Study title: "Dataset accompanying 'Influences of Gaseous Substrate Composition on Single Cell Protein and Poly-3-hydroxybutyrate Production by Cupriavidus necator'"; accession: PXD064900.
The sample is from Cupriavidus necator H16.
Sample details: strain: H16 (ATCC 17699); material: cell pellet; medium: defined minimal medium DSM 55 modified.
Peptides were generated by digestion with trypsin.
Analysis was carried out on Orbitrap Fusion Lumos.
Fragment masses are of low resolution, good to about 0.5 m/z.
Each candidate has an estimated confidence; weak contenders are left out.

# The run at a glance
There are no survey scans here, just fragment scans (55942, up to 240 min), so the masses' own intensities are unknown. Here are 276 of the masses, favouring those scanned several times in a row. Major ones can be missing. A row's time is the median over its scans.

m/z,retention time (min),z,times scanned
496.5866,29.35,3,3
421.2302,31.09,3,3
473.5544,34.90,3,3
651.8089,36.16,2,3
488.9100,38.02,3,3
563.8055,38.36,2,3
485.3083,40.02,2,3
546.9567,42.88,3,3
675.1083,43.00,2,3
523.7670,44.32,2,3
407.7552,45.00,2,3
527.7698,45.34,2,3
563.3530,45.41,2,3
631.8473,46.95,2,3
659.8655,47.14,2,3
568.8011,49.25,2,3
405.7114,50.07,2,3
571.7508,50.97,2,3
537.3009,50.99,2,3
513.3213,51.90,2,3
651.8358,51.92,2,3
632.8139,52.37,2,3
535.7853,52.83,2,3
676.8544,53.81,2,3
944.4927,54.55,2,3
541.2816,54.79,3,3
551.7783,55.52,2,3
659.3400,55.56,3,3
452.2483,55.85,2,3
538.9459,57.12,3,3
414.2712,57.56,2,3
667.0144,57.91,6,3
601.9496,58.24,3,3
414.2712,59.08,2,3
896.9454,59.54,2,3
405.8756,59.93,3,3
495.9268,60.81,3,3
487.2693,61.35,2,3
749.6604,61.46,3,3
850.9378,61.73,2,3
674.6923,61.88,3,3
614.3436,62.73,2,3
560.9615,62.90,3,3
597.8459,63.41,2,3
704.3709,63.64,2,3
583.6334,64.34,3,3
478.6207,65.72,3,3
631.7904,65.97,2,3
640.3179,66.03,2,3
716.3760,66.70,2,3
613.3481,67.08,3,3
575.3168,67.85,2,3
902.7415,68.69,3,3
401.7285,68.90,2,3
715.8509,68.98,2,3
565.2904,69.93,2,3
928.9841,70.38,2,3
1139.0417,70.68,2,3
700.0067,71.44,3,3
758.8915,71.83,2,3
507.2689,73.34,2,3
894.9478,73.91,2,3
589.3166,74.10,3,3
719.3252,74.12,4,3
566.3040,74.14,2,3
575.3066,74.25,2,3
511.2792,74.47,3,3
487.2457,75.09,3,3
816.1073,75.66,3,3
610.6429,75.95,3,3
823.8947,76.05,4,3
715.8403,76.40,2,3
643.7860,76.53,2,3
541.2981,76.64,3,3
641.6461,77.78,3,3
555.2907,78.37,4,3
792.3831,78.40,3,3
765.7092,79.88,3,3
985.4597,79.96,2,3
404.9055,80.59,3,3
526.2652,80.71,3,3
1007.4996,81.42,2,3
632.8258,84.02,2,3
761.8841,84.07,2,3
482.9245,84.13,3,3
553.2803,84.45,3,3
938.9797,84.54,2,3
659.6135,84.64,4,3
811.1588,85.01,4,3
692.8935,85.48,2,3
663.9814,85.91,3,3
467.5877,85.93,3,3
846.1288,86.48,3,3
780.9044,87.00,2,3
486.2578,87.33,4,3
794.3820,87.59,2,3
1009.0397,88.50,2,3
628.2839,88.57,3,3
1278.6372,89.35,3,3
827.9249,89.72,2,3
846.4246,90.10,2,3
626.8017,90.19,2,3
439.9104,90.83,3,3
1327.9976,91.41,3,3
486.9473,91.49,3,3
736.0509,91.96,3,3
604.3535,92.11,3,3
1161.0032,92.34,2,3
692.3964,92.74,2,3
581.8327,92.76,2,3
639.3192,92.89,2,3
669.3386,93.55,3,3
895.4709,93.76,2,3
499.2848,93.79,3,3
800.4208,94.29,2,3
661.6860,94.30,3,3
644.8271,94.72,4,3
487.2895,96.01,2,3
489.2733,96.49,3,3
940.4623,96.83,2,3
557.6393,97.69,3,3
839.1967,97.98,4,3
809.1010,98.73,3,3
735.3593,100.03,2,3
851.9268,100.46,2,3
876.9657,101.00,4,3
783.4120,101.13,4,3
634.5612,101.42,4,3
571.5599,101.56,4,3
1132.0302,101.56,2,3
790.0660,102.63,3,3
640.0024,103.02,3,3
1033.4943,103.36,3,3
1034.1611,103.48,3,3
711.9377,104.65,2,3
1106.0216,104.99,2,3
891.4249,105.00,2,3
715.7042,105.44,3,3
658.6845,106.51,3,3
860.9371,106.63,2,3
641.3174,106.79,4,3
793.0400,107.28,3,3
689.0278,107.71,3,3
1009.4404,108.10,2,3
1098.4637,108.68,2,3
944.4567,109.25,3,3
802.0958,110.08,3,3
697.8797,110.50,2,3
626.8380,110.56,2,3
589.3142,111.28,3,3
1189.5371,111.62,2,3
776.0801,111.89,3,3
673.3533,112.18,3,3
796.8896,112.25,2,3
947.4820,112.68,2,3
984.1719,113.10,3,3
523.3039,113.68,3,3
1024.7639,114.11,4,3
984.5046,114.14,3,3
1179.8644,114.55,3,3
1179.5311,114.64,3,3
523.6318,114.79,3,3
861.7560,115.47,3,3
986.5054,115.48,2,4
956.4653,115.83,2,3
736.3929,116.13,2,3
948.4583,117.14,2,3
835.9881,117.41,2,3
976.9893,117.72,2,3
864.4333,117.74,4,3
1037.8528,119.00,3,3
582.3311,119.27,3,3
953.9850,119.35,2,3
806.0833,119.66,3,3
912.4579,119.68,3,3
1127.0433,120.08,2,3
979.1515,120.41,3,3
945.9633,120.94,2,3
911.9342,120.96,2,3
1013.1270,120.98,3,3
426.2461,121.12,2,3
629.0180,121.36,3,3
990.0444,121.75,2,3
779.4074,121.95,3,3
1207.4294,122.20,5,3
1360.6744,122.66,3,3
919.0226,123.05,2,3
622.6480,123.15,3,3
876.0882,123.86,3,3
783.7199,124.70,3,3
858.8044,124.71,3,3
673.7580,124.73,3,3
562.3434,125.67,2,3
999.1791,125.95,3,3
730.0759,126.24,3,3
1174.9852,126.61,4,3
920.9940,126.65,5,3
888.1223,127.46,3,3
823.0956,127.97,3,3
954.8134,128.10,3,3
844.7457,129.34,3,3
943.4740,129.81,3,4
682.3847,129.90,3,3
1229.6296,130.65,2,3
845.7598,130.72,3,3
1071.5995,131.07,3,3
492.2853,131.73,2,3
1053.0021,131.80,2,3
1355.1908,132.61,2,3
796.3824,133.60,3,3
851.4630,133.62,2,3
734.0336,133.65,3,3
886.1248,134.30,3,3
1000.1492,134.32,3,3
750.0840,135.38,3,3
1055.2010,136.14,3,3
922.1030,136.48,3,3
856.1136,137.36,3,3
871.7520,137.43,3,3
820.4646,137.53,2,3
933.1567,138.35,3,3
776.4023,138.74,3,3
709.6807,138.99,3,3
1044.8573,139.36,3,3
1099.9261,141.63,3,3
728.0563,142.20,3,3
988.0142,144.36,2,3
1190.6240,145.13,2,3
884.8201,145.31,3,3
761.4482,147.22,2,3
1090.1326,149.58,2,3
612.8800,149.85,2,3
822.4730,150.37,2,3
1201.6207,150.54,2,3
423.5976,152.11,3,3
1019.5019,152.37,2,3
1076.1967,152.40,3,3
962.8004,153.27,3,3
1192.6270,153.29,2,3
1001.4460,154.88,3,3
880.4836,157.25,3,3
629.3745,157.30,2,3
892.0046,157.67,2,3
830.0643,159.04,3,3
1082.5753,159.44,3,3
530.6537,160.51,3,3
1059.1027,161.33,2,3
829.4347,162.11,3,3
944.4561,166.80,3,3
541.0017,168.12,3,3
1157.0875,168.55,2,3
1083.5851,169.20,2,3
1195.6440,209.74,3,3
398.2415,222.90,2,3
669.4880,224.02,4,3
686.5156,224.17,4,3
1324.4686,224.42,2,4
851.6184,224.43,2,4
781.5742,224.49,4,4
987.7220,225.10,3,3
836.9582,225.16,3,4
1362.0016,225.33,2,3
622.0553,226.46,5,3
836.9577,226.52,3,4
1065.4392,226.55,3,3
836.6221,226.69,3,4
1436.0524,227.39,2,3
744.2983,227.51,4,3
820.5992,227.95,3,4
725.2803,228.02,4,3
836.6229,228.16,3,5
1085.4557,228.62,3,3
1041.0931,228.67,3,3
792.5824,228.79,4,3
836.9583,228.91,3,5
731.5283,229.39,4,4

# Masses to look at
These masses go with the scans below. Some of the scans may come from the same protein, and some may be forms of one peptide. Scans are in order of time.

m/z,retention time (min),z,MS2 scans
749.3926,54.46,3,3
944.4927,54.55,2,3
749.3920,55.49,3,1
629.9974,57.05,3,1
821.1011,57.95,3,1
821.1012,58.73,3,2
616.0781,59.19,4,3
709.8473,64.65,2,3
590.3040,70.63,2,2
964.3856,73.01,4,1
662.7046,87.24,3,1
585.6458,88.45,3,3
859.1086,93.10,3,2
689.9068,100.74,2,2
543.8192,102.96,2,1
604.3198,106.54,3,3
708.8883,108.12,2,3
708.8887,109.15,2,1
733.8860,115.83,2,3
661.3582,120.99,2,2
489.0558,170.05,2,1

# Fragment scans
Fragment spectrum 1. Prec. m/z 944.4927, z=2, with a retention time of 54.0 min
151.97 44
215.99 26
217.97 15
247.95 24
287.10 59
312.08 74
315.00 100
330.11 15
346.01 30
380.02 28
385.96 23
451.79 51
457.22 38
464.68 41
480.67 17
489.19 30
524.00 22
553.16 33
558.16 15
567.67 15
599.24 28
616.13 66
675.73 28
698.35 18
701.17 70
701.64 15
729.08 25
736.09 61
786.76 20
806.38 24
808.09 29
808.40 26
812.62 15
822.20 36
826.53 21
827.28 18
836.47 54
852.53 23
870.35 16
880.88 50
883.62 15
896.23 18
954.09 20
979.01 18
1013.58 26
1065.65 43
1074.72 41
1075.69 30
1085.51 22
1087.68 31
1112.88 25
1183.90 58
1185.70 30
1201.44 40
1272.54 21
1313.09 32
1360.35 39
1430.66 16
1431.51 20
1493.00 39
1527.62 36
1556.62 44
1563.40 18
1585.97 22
First choice: SKIESAANTTAAAGSAAAPAK, secure, 99%
Source protein: Hypothetical lipoprotein (H16_B2304, Q0JYT8)
Matched peaks:
mz,ion
315.00,y3
312.08,b3-NH3
616.13,b6
1201.44,y14
1360.35,b15
457.22,y5
1087.68,y13
599.24,b6-NH3
215.99,b2
385.96,y4
1272.54,y15
1431.51,b16
1430.66,y17
217.97,y2

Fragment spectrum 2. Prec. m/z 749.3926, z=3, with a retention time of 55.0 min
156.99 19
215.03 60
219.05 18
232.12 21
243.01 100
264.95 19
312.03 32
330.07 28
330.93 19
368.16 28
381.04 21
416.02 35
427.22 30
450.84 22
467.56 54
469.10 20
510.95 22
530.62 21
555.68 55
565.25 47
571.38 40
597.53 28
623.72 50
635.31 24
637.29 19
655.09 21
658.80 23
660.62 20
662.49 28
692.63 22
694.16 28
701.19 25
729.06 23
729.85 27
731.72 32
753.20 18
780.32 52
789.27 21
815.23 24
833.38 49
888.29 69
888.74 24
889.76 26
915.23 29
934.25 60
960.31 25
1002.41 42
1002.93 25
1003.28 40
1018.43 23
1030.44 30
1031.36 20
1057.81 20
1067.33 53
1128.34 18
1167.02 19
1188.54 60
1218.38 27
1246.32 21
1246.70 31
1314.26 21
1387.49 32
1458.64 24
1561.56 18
First choice: IESAANTTAAAGSAAAPAKAATTTK, secure, 99%
Source protein: Hypothetical lipoprotein (H16_B2304, Q0JYT8)
Matched peaks:
mz,ion
243.01,b2
888.29,y9 or y20++
215.03,a2
1188.54,y13
1067.33,y24++
780.32,y18++
623.72,y14++
1002.41,y23++
416.02,y14+++
312.03,b3-H2O
1387.49,y16
1030.44,y11
694.16,y16++
330.07,b3
729.85,y17++
889.76,b21-H2O++
1458.64,y17
635.31,b15-H2O++
658.80,y15++
1031.36,y11 isotope

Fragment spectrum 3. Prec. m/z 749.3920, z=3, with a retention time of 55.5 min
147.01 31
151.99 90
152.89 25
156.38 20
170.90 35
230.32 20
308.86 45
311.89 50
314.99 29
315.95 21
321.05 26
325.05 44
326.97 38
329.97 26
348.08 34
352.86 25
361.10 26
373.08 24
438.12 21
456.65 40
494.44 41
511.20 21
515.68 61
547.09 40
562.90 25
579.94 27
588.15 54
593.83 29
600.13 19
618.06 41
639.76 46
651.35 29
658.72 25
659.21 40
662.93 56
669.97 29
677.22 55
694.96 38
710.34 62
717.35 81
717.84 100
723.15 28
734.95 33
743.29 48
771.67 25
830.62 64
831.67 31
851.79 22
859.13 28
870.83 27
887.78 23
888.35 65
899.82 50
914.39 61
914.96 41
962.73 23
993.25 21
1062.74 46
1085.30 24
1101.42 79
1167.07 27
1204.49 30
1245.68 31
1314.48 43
First choice: IESAANTTAAAGSAAAPAKAATTTK, probable, 90%
Source protein: Hypothetical lipoprotein (H16_B2304, Q0JYT8)
Matched peaks:
mz,ion
639.76,y22+++
659.21,y15++
147.01,y1
1245.68,y14
361.10,y7++
329.97,b3
887.78,y20++

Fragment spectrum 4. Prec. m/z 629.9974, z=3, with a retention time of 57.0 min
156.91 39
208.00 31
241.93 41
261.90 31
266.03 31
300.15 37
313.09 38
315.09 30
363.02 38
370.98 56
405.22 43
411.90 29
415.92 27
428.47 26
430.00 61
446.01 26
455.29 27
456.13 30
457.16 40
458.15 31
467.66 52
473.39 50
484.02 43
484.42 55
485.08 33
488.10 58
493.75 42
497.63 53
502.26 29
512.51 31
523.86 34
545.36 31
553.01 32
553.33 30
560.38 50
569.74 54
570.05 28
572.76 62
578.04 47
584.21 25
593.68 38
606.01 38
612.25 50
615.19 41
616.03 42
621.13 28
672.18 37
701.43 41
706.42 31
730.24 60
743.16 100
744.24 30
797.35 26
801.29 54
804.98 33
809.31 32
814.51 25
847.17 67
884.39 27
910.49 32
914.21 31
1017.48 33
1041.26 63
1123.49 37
First choice: SKIESAANTTAAAGSAAAPAK, secure, 99%
Source protein: Hypothetical lipoprotein (H16_B2304, Q0JYT8)
Matched peaks:
mz,ion
743.16,y9
801.29,b8
493.75,y12++
615.19,y7
457.16,y5
672.18,y8 or y16++
315.09,y3
744.24,y9 isotope
502.26,b10++
884.39,b9-H2O
797.35,y10-NH3

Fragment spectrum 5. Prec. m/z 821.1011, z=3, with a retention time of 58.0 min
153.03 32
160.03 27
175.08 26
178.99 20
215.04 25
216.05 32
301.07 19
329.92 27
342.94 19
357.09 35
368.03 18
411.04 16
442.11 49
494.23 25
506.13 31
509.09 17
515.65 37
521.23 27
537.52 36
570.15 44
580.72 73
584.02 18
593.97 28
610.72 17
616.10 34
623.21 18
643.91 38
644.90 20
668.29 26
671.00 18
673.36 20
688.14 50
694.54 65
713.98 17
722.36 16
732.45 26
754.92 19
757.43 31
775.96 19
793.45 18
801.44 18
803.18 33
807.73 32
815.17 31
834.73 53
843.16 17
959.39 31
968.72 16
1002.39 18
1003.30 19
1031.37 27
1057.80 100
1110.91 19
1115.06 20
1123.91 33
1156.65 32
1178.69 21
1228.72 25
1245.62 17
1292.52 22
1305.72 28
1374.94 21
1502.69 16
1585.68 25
Against scan 2, the neutral mass is about 215.13 Da heavier. Recurring here: scan 2's y16++ and y23++. Shifted by that mass: that scan's y11 to 1245.62 (y14 here).
First choice: SKIESAANTTAAAGSAAAPAKAATTTK, probable, 90%
Source protein: Hypothetical lipoprotein (H16_B2304, Q0JYT8)
Matched peaks:
mz,ion
694.54,y16++
515.65,y11++
537.52,b11++
616.10,b6 or y21+++
1123.91,y25++
216.05,b2
815.17,precursor-H2O+++
959.39,y10
521.23,y5
175.08,y3++
1178.69,y26-H2O++
301.07,a3
1003.30,b10
801.44,b8
1002.39,y23++
623.21,y14++
1245.62,y14
1502.69,b17

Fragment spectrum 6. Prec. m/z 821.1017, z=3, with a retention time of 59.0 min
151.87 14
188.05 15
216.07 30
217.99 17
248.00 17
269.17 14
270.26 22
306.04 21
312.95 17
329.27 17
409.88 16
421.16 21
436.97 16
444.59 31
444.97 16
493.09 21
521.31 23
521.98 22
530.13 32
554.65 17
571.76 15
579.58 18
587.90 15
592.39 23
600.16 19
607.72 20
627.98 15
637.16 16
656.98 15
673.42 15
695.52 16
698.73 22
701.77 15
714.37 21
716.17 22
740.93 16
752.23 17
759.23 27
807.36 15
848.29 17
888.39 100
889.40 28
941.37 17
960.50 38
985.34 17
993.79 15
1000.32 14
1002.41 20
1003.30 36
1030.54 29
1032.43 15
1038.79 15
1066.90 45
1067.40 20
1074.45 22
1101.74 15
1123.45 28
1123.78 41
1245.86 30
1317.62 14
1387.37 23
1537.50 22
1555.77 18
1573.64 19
The same precursor as scan 5. Recurring here: that scan's b2, b10, y5, y23++ and y25++.
First choice: SKIESAANTTAAAGSAAAPAKAATTTK, secure, 99%
Source protein: Hypothetical lipoprotein (H16_B2304, Q0JYT8)
Matched peaks:
mz,ion
888.39,y9
1066.90,y24++
1123.78,y25++
1003.30,b10
444.59,y9++
216.07,b2
1030.54,y11
889.40,y9 isotope
592.39,y6
521.31,y5
716.17,b16++
1074.45,b11
1002.41,y23++
1573.64,b18
1555.77,b18-H2O
329.27,b3
985.34,b10-H2O
752.23,b17++
248.00,y2
637.16,b14++
188.05,a2
1101.74,y12

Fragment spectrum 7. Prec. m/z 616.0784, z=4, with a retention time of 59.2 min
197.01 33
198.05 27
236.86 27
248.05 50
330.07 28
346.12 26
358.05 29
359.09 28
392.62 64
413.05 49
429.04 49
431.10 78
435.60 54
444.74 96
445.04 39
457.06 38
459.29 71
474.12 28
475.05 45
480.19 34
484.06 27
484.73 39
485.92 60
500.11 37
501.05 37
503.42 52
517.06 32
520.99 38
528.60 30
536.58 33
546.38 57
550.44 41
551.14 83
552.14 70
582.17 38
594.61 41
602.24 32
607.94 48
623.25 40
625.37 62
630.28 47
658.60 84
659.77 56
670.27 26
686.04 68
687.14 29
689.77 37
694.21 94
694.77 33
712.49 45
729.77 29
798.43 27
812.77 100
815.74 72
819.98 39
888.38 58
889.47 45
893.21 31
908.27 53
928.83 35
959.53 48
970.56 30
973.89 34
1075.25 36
The same neutral mass as scan 5, at another charge. Shared peaks include scan 5's y10, y14++ and y16++.
First choice: SKIESAANTTAAAGSAAAPAKAATTTK, probable, 90%
Source protein: Hypothetical lipoprotein (H16_B2304, Q0JYT8)
Matched peaks:
mz,ion
694.21,y16++
888.38,y9
248.05,y2
959.53,y10
594.61,y13++
623.25,y14++
729.77,y17++
670.27,b7-NH3

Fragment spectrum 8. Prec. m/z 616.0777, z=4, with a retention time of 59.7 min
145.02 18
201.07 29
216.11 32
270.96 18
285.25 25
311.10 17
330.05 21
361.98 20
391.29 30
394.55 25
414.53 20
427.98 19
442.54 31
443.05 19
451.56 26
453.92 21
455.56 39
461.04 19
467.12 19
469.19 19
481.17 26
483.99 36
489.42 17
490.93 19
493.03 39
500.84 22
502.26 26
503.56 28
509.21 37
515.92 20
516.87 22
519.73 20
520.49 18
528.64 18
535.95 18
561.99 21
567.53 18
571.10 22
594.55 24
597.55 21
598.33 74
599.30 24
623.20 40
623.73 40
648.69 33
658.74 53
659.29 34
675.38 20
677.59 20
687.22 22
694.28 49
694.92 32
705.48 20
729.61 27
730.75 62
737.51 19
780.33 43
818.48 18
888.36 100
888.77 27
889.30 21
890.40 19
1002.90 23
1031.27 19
The same neutral mass as scan 5, at another charge, but 2 min later. Shared peaks include that scan's b2, y11++ and y16++.
First choice: SKIESAANTTAAAGSAAAPAKAATTTK, secure, 99%
Source protein: Hypothetical lipoprotein (H16_B2304, Q0JYT8)
Matched peaks:
mz,ion
888.36,y9
598.33,b6-H2O
658.74,y15++
694.28,y16++
780.33,y18++
623.73,y14++
216.11,b2
502.26,b10++
599.30,b6-H2O isotope
1002.90,y23++
687.22,b7
515.92,y11++
311.10,b3-H2O

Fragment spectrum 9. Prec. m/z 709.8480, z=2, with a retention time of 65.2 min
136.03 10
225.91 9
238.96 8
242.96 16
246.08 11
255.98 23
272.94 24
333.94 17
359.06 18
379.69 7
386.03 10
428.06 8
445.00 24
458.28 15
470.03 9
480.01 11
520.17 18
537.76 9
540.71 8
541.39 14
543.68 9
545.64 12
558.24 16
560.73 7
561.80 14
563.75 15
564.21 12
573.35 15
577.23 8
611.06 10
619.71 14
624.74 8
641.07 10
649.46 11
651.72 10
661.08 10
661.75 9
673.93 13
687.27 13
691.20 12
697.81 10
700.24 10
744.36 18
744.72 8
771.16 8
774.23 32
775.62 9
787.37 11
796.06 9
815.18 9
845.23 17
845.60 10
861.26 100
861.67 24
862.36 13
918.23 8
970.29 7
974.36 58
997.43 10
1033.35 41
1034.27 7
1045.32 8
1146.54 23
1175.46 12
First choice: SDNQLSSNDVLAR, secure, 99%
Source protein: Phosphoribosyl-ATP pyrophosphatase (hisE, Q0K695)
Matched peaks:
mz,ion
861.26,y8
974.36,y9
774.23,y7
445.00,b4
359.06,y3
558.24,b5
458.28,y4
573.35,y5
687.27,y6
246.08,y2
428.06,b4-NH3

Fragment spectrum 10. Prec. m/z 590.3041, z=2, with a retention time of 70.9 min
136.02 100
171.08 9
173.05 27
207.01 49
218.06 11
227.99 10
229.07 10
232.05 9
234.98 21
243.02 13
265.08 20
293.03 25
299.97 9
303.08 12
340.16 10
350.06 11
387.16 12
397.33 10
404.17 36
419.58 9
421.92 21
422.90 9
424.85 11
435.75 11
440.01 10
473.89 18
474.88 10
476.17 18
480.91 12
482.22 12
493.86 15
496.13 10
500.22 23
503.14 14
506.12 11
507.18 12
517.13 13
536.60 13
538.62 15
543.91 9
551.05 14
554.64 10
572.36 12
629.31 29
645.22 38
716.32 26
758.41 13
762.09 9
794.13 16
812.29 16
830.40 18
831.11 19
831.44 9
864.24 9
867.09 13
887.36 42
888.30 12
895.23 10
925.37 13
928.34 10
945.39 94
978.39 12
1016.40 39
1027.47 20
First choice: YEELQITAGR, secure, 99%
Source protein: Keratin, type II cytoskeletal 1 (KRT1, P04264, Homo sapiens) (or a close relative), a common contaminant
Matched peaks:
mz,ion
887.36,y8
1016.40,y9
645.22,y6
404.17,y4
293.03,b2
421.92,b3
265.08,a2
517.13,b4-H2O or y5
758.41,y7
507.18,a4
303.08,y3
888.30,y8 isotope
232.05,y2

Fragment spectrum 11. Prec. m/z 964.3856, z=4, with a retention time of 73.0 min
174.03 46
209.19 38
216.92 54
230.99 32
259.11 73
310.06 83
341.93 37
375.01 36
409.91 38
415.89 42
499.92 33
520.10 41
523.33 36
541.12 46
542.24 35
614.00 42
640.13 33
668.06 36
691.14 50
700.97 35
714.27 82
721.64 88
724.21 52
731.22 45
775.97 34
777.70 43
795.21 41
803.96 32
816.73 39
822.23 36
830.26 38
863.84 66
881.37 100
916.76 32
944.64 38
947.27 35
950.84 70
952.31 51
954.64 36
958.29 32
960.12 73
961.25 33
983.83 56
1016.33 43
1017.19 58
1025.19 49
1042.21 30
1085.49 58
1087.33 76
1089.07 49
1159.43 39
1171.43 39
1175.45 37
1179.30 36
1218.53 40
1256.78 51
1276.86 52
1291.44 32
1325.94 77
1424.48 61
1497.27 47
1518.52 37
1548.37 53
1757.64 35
First choice: unassigned

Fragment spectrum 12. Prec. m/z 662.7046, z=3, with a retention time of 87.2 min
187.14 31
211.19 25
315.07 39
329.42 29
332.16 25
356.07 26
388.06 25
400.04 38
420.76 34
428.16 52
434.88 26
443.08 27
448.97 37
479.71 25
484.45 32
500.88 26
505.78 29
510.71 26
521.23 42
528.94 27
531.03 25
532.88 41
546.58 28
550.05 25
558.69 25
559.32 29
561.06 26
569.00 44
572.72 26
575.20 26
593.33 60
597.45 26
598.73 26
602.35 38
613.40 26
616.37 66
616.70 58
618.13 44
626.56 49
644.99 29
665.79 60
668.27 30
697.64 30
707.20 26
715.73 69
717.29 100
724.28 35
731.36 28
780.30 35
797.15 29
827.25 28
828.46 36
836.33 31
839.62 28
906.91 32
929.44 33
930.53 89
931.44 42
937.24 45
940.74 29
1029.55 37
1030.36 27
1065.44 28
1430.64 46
First choice: ISNLQTGDKVNVTGVLATR, secure, 99%
Source protein: Hypothetical lipoprotein (H16_B2304, Q0JYT8)
Matched peaks:
mz,ion
717.29,y7
930.53,y9
715.73,y14++
616.37,y6
665.79,y13++
428.16,b4
1430.64,y14
937.24,y18++
931.44,y9 isotope
315.07,b3
1029.55,y10
780.30,y15++
906.91,b18++
836.33,y16++
559.32,y5
1030.36,y10 isotope
528.94,b10++
479.71,b9++

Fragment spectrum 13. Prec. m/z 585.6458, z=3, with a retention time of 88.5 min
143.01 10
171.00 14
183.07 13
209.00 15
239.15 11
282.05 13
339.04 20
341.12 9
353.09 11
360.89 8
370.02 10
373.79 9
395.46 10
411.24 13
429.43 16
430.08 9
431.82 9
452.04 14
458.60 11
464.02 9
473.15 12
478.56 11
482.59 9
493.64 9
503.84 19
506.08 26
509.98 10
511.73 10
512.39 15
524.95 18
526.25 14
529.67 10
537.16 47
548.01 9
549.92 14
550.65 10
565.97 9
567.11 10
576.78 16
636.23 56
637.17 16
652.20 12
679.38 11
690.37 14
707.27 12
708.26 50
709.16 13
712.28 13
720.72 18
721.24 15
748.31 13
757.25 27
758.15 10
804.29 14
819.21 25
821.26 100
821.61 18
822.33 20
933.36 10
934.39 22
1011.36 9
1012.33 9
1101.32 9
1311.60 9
First choice: VVHTEAALINAVNM(ox)TR, secure, 99%
Source protein: Biotin carboxylase (accC2, Q0K6X4)
Matched peaks:
mz,ion
821.26,y7
636.23,y5
708.26,b7
537.16,y4
934.39,y8 or b9
524.95,b10++
171.00,a2
804.29,y7-NH3
411.24,b8++ or y7++
709.16,b7 isotope
707.27,y6
458.60,y8-H2O++ or b9-H2O++

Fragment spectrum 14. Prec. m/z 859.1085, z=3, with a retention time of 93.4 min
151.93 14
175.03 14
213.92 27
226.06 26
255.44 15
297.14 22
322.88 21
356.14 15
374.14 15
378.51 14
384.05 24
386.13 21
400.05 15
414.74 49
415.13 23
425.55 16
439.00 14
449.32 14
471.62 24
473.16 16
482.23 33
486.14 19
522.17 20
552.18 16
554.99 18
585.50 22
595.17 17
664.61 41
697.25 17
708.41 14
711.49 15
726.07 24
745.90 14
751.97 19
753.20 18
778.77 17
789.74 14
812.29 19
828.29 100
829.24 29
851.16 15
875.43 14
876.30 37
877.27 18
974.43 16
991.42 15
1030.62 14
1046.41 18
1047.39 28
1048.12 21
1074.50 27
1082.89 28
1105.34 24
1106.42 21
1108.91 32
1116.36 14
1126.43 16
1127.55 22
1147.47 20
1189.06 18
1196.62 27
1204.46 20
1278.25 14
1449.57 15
First choice: NAPQAPQIQSGDEIGAGLPEEVKAR, probable, 90%
Source protein: Ribulose-5-phosphate 4-epimerase or aldolase (H16_A1534, Q0KBF5)
Matched peaks:
mz,ion
828.29,y7
414.74,y7++
482.23,b5
829.24,y7 isotope
1147.47,y22++
1126.43,y11
473.16,y4
1449.57,b14
356.14,y3-H2O
374.14,y3
175.03,y1
789.74,b16++

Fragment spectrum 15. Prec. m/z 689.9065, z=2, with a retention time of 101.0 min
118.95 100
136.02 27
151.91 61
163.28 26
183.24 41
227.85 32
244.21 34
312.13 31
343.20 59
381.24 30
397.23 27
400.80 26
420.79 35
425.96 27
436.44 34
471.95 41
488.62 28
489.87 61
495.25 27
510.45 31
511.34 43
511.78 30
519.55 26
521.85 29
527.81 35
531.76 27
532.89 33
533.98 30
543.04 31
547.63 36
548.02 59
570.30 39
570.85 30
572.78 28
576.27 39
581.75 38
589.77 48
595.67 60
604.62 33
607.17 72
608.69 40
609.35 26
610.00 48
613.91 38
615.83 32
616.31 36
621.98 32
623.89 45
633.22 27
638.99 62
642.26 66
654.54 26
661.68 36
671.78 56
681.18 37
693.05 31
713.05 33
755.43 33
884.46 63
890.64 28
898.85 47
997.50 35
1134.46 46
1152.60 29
First choice: INPGLEIVTVPAR, secure, 99%
Source protein: Molybdopterin-synthase adenylyltransferase (thiF, Q0KEU0)
Matched peaks:
mz,ion
642.26,y6
884.46,y8
343.20,y3
576.27,y11++
681.18,precursor-H2O++
527.81,y10++
997.50,y9
755.43,y7
543.04,y5
495.25,b5
633.22,y12++

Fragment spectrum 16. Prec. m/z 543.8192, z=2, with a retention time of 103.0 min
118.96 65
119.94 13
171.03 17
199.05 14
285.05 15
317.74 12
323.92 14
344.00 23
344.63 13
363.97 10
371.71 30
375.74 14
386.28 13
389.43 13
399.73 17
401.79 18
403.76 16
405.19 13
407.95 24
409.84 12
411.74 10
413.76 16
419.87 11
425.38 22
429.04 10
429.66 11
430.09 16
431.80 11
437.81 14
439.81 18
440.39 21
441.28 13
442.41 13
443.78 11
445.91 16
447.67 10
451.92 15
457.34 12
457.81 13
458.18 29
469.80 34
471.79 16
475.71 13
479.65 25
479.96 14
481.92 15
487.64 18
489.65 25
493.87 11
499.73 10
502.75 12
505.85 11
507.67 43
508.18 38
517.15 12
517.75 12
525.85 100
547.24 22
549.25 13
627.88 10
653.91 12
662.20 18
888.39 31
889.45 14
First choice: VVLLDQFPR, probable, 90%
Source protein: DUF924 domain-containing protein (H16_A1024, Q0KCV5)
Matched peaks:
mz,ion
888.39,y7
547.24,y4
425.38,b4
662.20,y5
171.03,a2
889.45,y7 isotope
199.05,b2

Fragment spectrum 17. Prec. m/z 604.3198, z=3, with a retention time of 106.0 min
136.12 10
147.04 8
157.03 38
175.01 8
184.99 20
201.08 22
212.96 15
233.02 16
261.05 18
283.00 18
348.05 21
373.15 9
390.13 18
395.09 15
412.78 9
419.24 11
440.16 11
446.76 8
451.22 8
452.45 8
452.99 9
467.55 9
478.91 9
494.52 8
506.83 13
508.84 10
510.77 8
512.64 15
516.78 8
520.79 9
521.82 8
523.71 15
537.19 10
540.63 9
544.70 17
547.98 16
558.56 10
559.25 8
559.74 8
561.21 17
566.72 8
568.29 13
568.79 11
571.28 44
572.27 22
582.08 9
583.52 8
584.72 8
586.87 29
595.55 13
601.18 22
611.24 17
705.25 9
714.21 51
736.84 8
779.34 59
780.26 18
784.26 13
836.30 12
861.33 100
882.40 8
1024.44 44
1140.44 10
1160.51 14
First choice: DLPDPLGGPAVPAADLHR, secure, 99%
Source protein: Amidase related to nicotinamidase,Isochorismatase family (H16_A2496, Q0K8T7)
Matched peaks:
mz,ion
779.34,y7
157.03,y1-H2O or y2++
201.08,a2
601.18,b13++
780.26,y7 isotope
611.24,y5
523.71,y10++
1160.51,y12
467.55,b10++
516.78,b11++
175.01,y1

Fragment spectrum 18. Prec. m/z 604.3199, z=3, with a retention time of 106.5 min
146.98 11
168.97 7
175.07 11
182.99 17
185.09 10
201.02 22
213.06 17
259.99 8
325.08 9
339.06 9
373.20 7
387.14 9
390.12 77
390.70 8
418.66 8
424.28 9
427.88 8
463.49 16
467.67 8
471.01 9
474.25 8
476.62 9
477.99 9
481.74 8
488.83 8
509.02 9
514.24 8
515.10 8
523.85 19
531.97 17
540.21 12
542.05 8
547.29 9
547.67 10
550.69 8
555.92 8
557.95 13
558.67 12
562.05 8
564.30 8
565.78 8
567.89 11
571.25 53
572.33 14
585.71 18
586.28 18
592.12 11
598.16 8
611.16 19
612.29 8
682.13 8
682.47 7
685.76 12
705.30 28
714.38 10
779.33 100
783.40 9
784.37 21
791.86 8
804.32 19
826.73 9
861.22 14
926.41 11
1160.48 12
Same precursor as scan 17. Recurring here: that scan's b10++, y1, y5, y7, y10++ and y12.
First choice: DLPDPLGGPAVPAADLHR, secure, 99%
Source protein: Amidase related to nicotinamidase,Isochorismatase family (H16_A2496, Q0K8T7)
Matched peaks:
mz,ion
779.33,y7
390.12,y7++
201.02,a2
523.85,y10++
611.16,y5
213.06,y3++
540.21,y4
685.76,y14++
1160.48,y12
175.07,y1
467.67,b10++
791.86,y16++
612.29,y5 isotope
682.47,y6

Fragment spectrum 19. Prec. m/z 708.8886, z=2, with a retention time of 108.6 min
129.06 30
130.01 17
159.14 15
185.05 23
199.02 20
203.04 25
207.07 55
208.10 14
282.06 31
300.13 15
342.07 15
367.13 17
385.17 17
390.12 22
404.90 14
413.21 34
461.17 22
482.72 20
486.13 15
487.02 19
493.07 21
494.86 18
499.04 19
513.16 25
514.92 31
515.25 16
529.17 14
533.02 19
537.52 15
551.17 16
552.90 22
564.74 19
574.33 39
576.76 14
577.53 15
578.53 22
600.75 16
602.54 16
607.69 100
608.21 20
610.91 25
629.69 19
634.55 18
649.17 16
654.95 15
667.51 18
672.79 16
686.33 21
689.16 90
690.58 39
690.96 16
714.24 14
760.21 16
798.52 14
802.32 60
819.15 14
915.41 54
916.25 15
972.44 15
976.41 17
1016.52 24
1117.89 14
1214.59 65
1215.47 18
First choice: TTPTTLLDLAGASR, secure, 99%
Source protein: Amidase related to nicotinamidase,Isochorismatase family (H16_A2496, Q0K8T7)
Matched peaks:
mz,ion
607.69,y12++
689.16,y7
1214.59,y12
802.32,y8
915.41,y9
574.33,y6
282.06,b3-H2O
203.04,b2
1016.52,y10
185.05,b2-H2O
461.17,y5
390.12,y4
1215.47,y12 isotope
300.13,b3
916.25,y9 isotope

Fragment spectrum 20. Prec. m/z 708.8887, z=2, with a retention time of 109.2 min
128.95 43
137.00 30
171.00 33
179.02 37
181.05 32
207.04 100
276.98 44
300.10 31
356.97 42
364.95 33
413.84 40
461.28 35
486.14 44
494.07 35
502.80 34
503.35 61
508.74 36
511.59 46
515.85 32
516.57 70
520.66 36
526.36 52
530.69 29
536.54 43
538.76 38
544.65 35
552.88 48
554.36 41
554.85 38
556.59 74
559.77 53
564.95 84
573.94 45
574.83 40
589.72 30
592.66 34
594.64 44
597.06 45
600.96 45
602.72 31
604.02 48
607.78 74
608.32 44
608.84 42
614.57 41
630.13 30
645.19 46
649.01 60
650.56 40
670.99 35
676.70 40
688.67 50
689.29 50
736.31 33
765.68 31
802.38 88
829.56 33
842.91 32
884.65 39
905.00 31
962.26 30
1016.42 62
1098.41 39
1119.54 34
Same precursor as scan 19. Shared peaks include that scan's b3, y5, y7, y8, y10 and y12++.
First choice: TTPTTLLDLAGASR, secure, 99%
Source protein: Amidase related to nicotinamidase,Isochorismatase family (H16_A2496, Q0K8T7)
Matched peaks:
mz,ion
802.38,y8
607.78,y12++
1016.42,y10
689.29,y7
508.74,y10++
461.28,y5
300.10,b3

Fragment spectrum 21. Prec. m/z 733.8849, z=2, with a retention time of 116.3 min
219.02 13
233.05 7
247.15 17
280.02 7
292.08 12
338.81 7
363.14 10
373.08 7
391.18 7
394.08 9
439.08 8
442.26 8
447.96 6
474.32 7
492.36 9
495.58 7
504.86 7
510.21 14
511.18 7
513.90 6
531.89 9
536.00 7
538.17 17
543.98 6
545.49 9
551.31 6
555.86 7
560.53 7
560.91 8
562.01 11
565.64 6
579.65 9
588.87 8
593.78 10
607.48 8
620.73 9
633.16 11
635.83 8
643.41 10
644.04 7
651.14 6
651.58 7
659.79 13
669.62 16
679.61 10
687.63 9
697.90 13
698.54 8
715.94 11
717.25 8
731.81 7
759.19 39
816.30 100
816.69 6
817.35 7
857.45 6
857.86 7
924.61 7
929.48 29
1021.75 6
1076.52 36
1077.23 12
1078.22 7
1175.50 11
First choice: SGFVFIGPTADSIR, probable, 90%
Source protein: Biotin carboxylase (accC2, Q0K6X4)
Matched peaks:
mz,ion
816.30,y8
759.19,y7
1076.52,y10
929.48,y9
538.17,b5
510.21,a5
292.08,b3
633.16,b6-H2O
1175.50,y11
363.14,a4
373.08,b4-H2O
391.18,b4
651.14,b6

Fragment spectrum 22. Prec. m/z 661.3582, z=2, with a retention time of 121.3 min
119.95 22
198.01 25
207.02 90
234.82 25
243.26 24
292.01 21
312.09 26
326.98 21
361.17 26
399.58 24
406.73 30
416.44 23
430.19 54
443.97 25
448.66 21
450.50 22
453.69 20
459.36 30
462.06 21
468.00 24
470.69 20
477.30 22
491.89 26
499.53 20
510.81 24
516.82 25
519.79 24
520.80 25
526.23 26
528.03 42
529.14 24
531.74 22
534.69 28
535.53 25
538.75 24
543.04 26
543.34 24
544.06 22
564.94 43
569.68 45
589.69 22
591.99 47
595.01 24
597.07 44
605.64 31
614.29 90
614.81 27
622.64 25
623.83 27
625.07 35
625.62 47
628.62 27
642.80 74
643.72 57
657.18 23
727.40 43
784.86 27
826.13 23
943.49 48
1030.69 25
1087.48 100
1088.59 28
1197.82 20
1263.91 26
First choice: SFGSDTLALALAR, secure, 99%
Source protein: DUF924 domain-containing protein (H16_A1024, Q0KCV5)
Matched peaks:
mz,ion
1087.48,y11
207.02,a2
614.29,y6
430.19,y4
943.49,y9
727.40,y7
1088.59,y11 isotope
361.17,b4-H2O
526.23,y5-NH3
543.34,y5
119.95,Imm-F
292.01,b3

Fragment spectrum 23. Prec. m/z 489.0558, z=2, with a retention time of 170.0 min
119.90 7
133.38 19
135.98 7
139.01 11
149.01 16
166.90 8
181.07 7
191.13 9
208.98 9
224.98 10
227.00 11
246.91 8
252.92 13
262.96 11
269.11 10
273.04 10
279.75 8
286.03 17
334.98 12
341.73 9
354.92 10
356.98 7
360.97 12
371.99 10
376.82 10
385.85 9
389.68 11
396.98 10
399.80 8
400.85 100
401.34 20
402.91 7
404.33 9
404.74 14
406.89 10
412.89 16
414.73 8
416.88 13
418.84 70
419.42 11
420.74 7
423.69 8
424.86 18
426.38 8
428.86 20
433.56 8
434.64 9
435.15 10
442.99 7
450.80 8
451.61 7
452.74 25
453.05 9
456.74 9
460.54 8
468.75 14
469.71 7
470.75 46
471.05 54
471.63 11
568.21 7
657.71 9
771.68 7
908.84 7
First choice: no reliable match

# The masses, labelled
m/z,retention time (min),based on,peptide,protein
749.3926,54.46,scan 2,IESAANTTAAAGSAAAPAKAATTTK,Hypothetical lipoprotein (Q0JYT8)
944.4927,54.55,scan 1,SKIESAANTTAAAGSAAAPAK,Hypothetical lipoprotein (Q0JYT8)
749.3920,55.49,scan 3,IESAANTTAAAGSAAAPAKAATTTK,Hypothetical lipoprotein (Q0JYT8)
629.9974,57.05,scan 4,SKIESAANTTAAAGSAAAPAK,Hypothetical lipoprotein (Q0JYT8)
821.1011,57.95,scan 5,SKIESAANTTAAAGSAAAPAKAATTTK,Hypothetical lipoprotein (Q0JYT8)
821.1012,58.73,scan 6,SKIESAANTTAAAGSAAAPAKAATTTK,Hypothetical lipoprotein (Q0JYT8)
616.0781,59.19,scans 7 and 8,SKIESAANTTAAAGSAAAPAKAATTTK,Hypothetical lipoprotein (Q0JYT8)
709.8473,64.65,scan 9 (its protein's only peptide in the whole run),SDNQLSSNDVLAR,hisE (rests on one peptide)
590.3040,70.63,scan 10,YEELQITAGR,"KRT1 of Homo sapiens (or a close relative), a contaminant"
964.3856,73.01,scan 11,unassigned,-
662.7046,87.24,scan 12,ISNLQTGDKVNVTGVLATR,Hypothetical lipoprotein (Q0JYT8)
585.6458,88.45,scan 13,VVHTEAALINAVNM(ox)TR,accC2
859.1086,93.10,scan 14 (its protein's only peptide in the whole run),NAPQAPQIQSGDEIGAGLPEEVKAR,Ribulose-5-phosphate 4-epimerase or aldolase (Q0KBF5) (rests on one peptide)
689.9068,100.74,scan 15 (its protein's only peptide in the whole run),INPGLEIVTVPAR,thiF (rests on one peptide)
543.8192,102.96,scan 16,VVLLDQFPR,DUF924 domain-containing protein (Q0KCV5)
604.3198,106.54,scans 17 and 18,DLPDPLGGPAVPAADLHR,"Amidase related to nicotinamidase,Isochorismatase family (Q0K8T7)"
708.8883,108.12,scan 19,TTPTTLLDLAGASR,"Amidase related to nicotinamidase,Isochorismatase family (Q0K8T7)"
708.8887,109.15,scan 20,TTPTTLLDLAGASR,"Amidase related to nicotinamidase,Isochorismatase family (Q0K8T7)"
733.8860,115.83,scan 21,SGFVFIGPTADSIR,accC2
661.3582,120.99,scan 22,SFGSDTLALALAR,DUF924 domain-containing protein (Q0KCV5)
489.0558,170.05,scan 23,unassigned,-

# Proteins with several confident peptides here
- Scans 1, 2, 3, 4, 5, 6, 7, 8 and 12: 4 peptides of Hypothetical lipoprotein (H16_B2304, Q0JYT8). These scans cover residues 129-147 and 166-192 of its 206 residues.
- Scans 13 and 21: 2 peptides of Biotin carboxylase (accC2, Q0K6X4). These scans cover residues 98-111 and 171-186 of its 450 residues.
- Scans 16 and 22: 2 peptides of DUF924 domain-containing protein (H16_A1024, Q0KCV5). These scans cover residues 73-81 and 90-102 of its 198 residues.
- Scans 17, 18, 19 and 20: 2 peptides of Amidase related to nicotinamidase,Isochorismatase family (H16_A2496, Q0K8T7). These scans cover residues 2-15 and 162-179 of its 201 residues.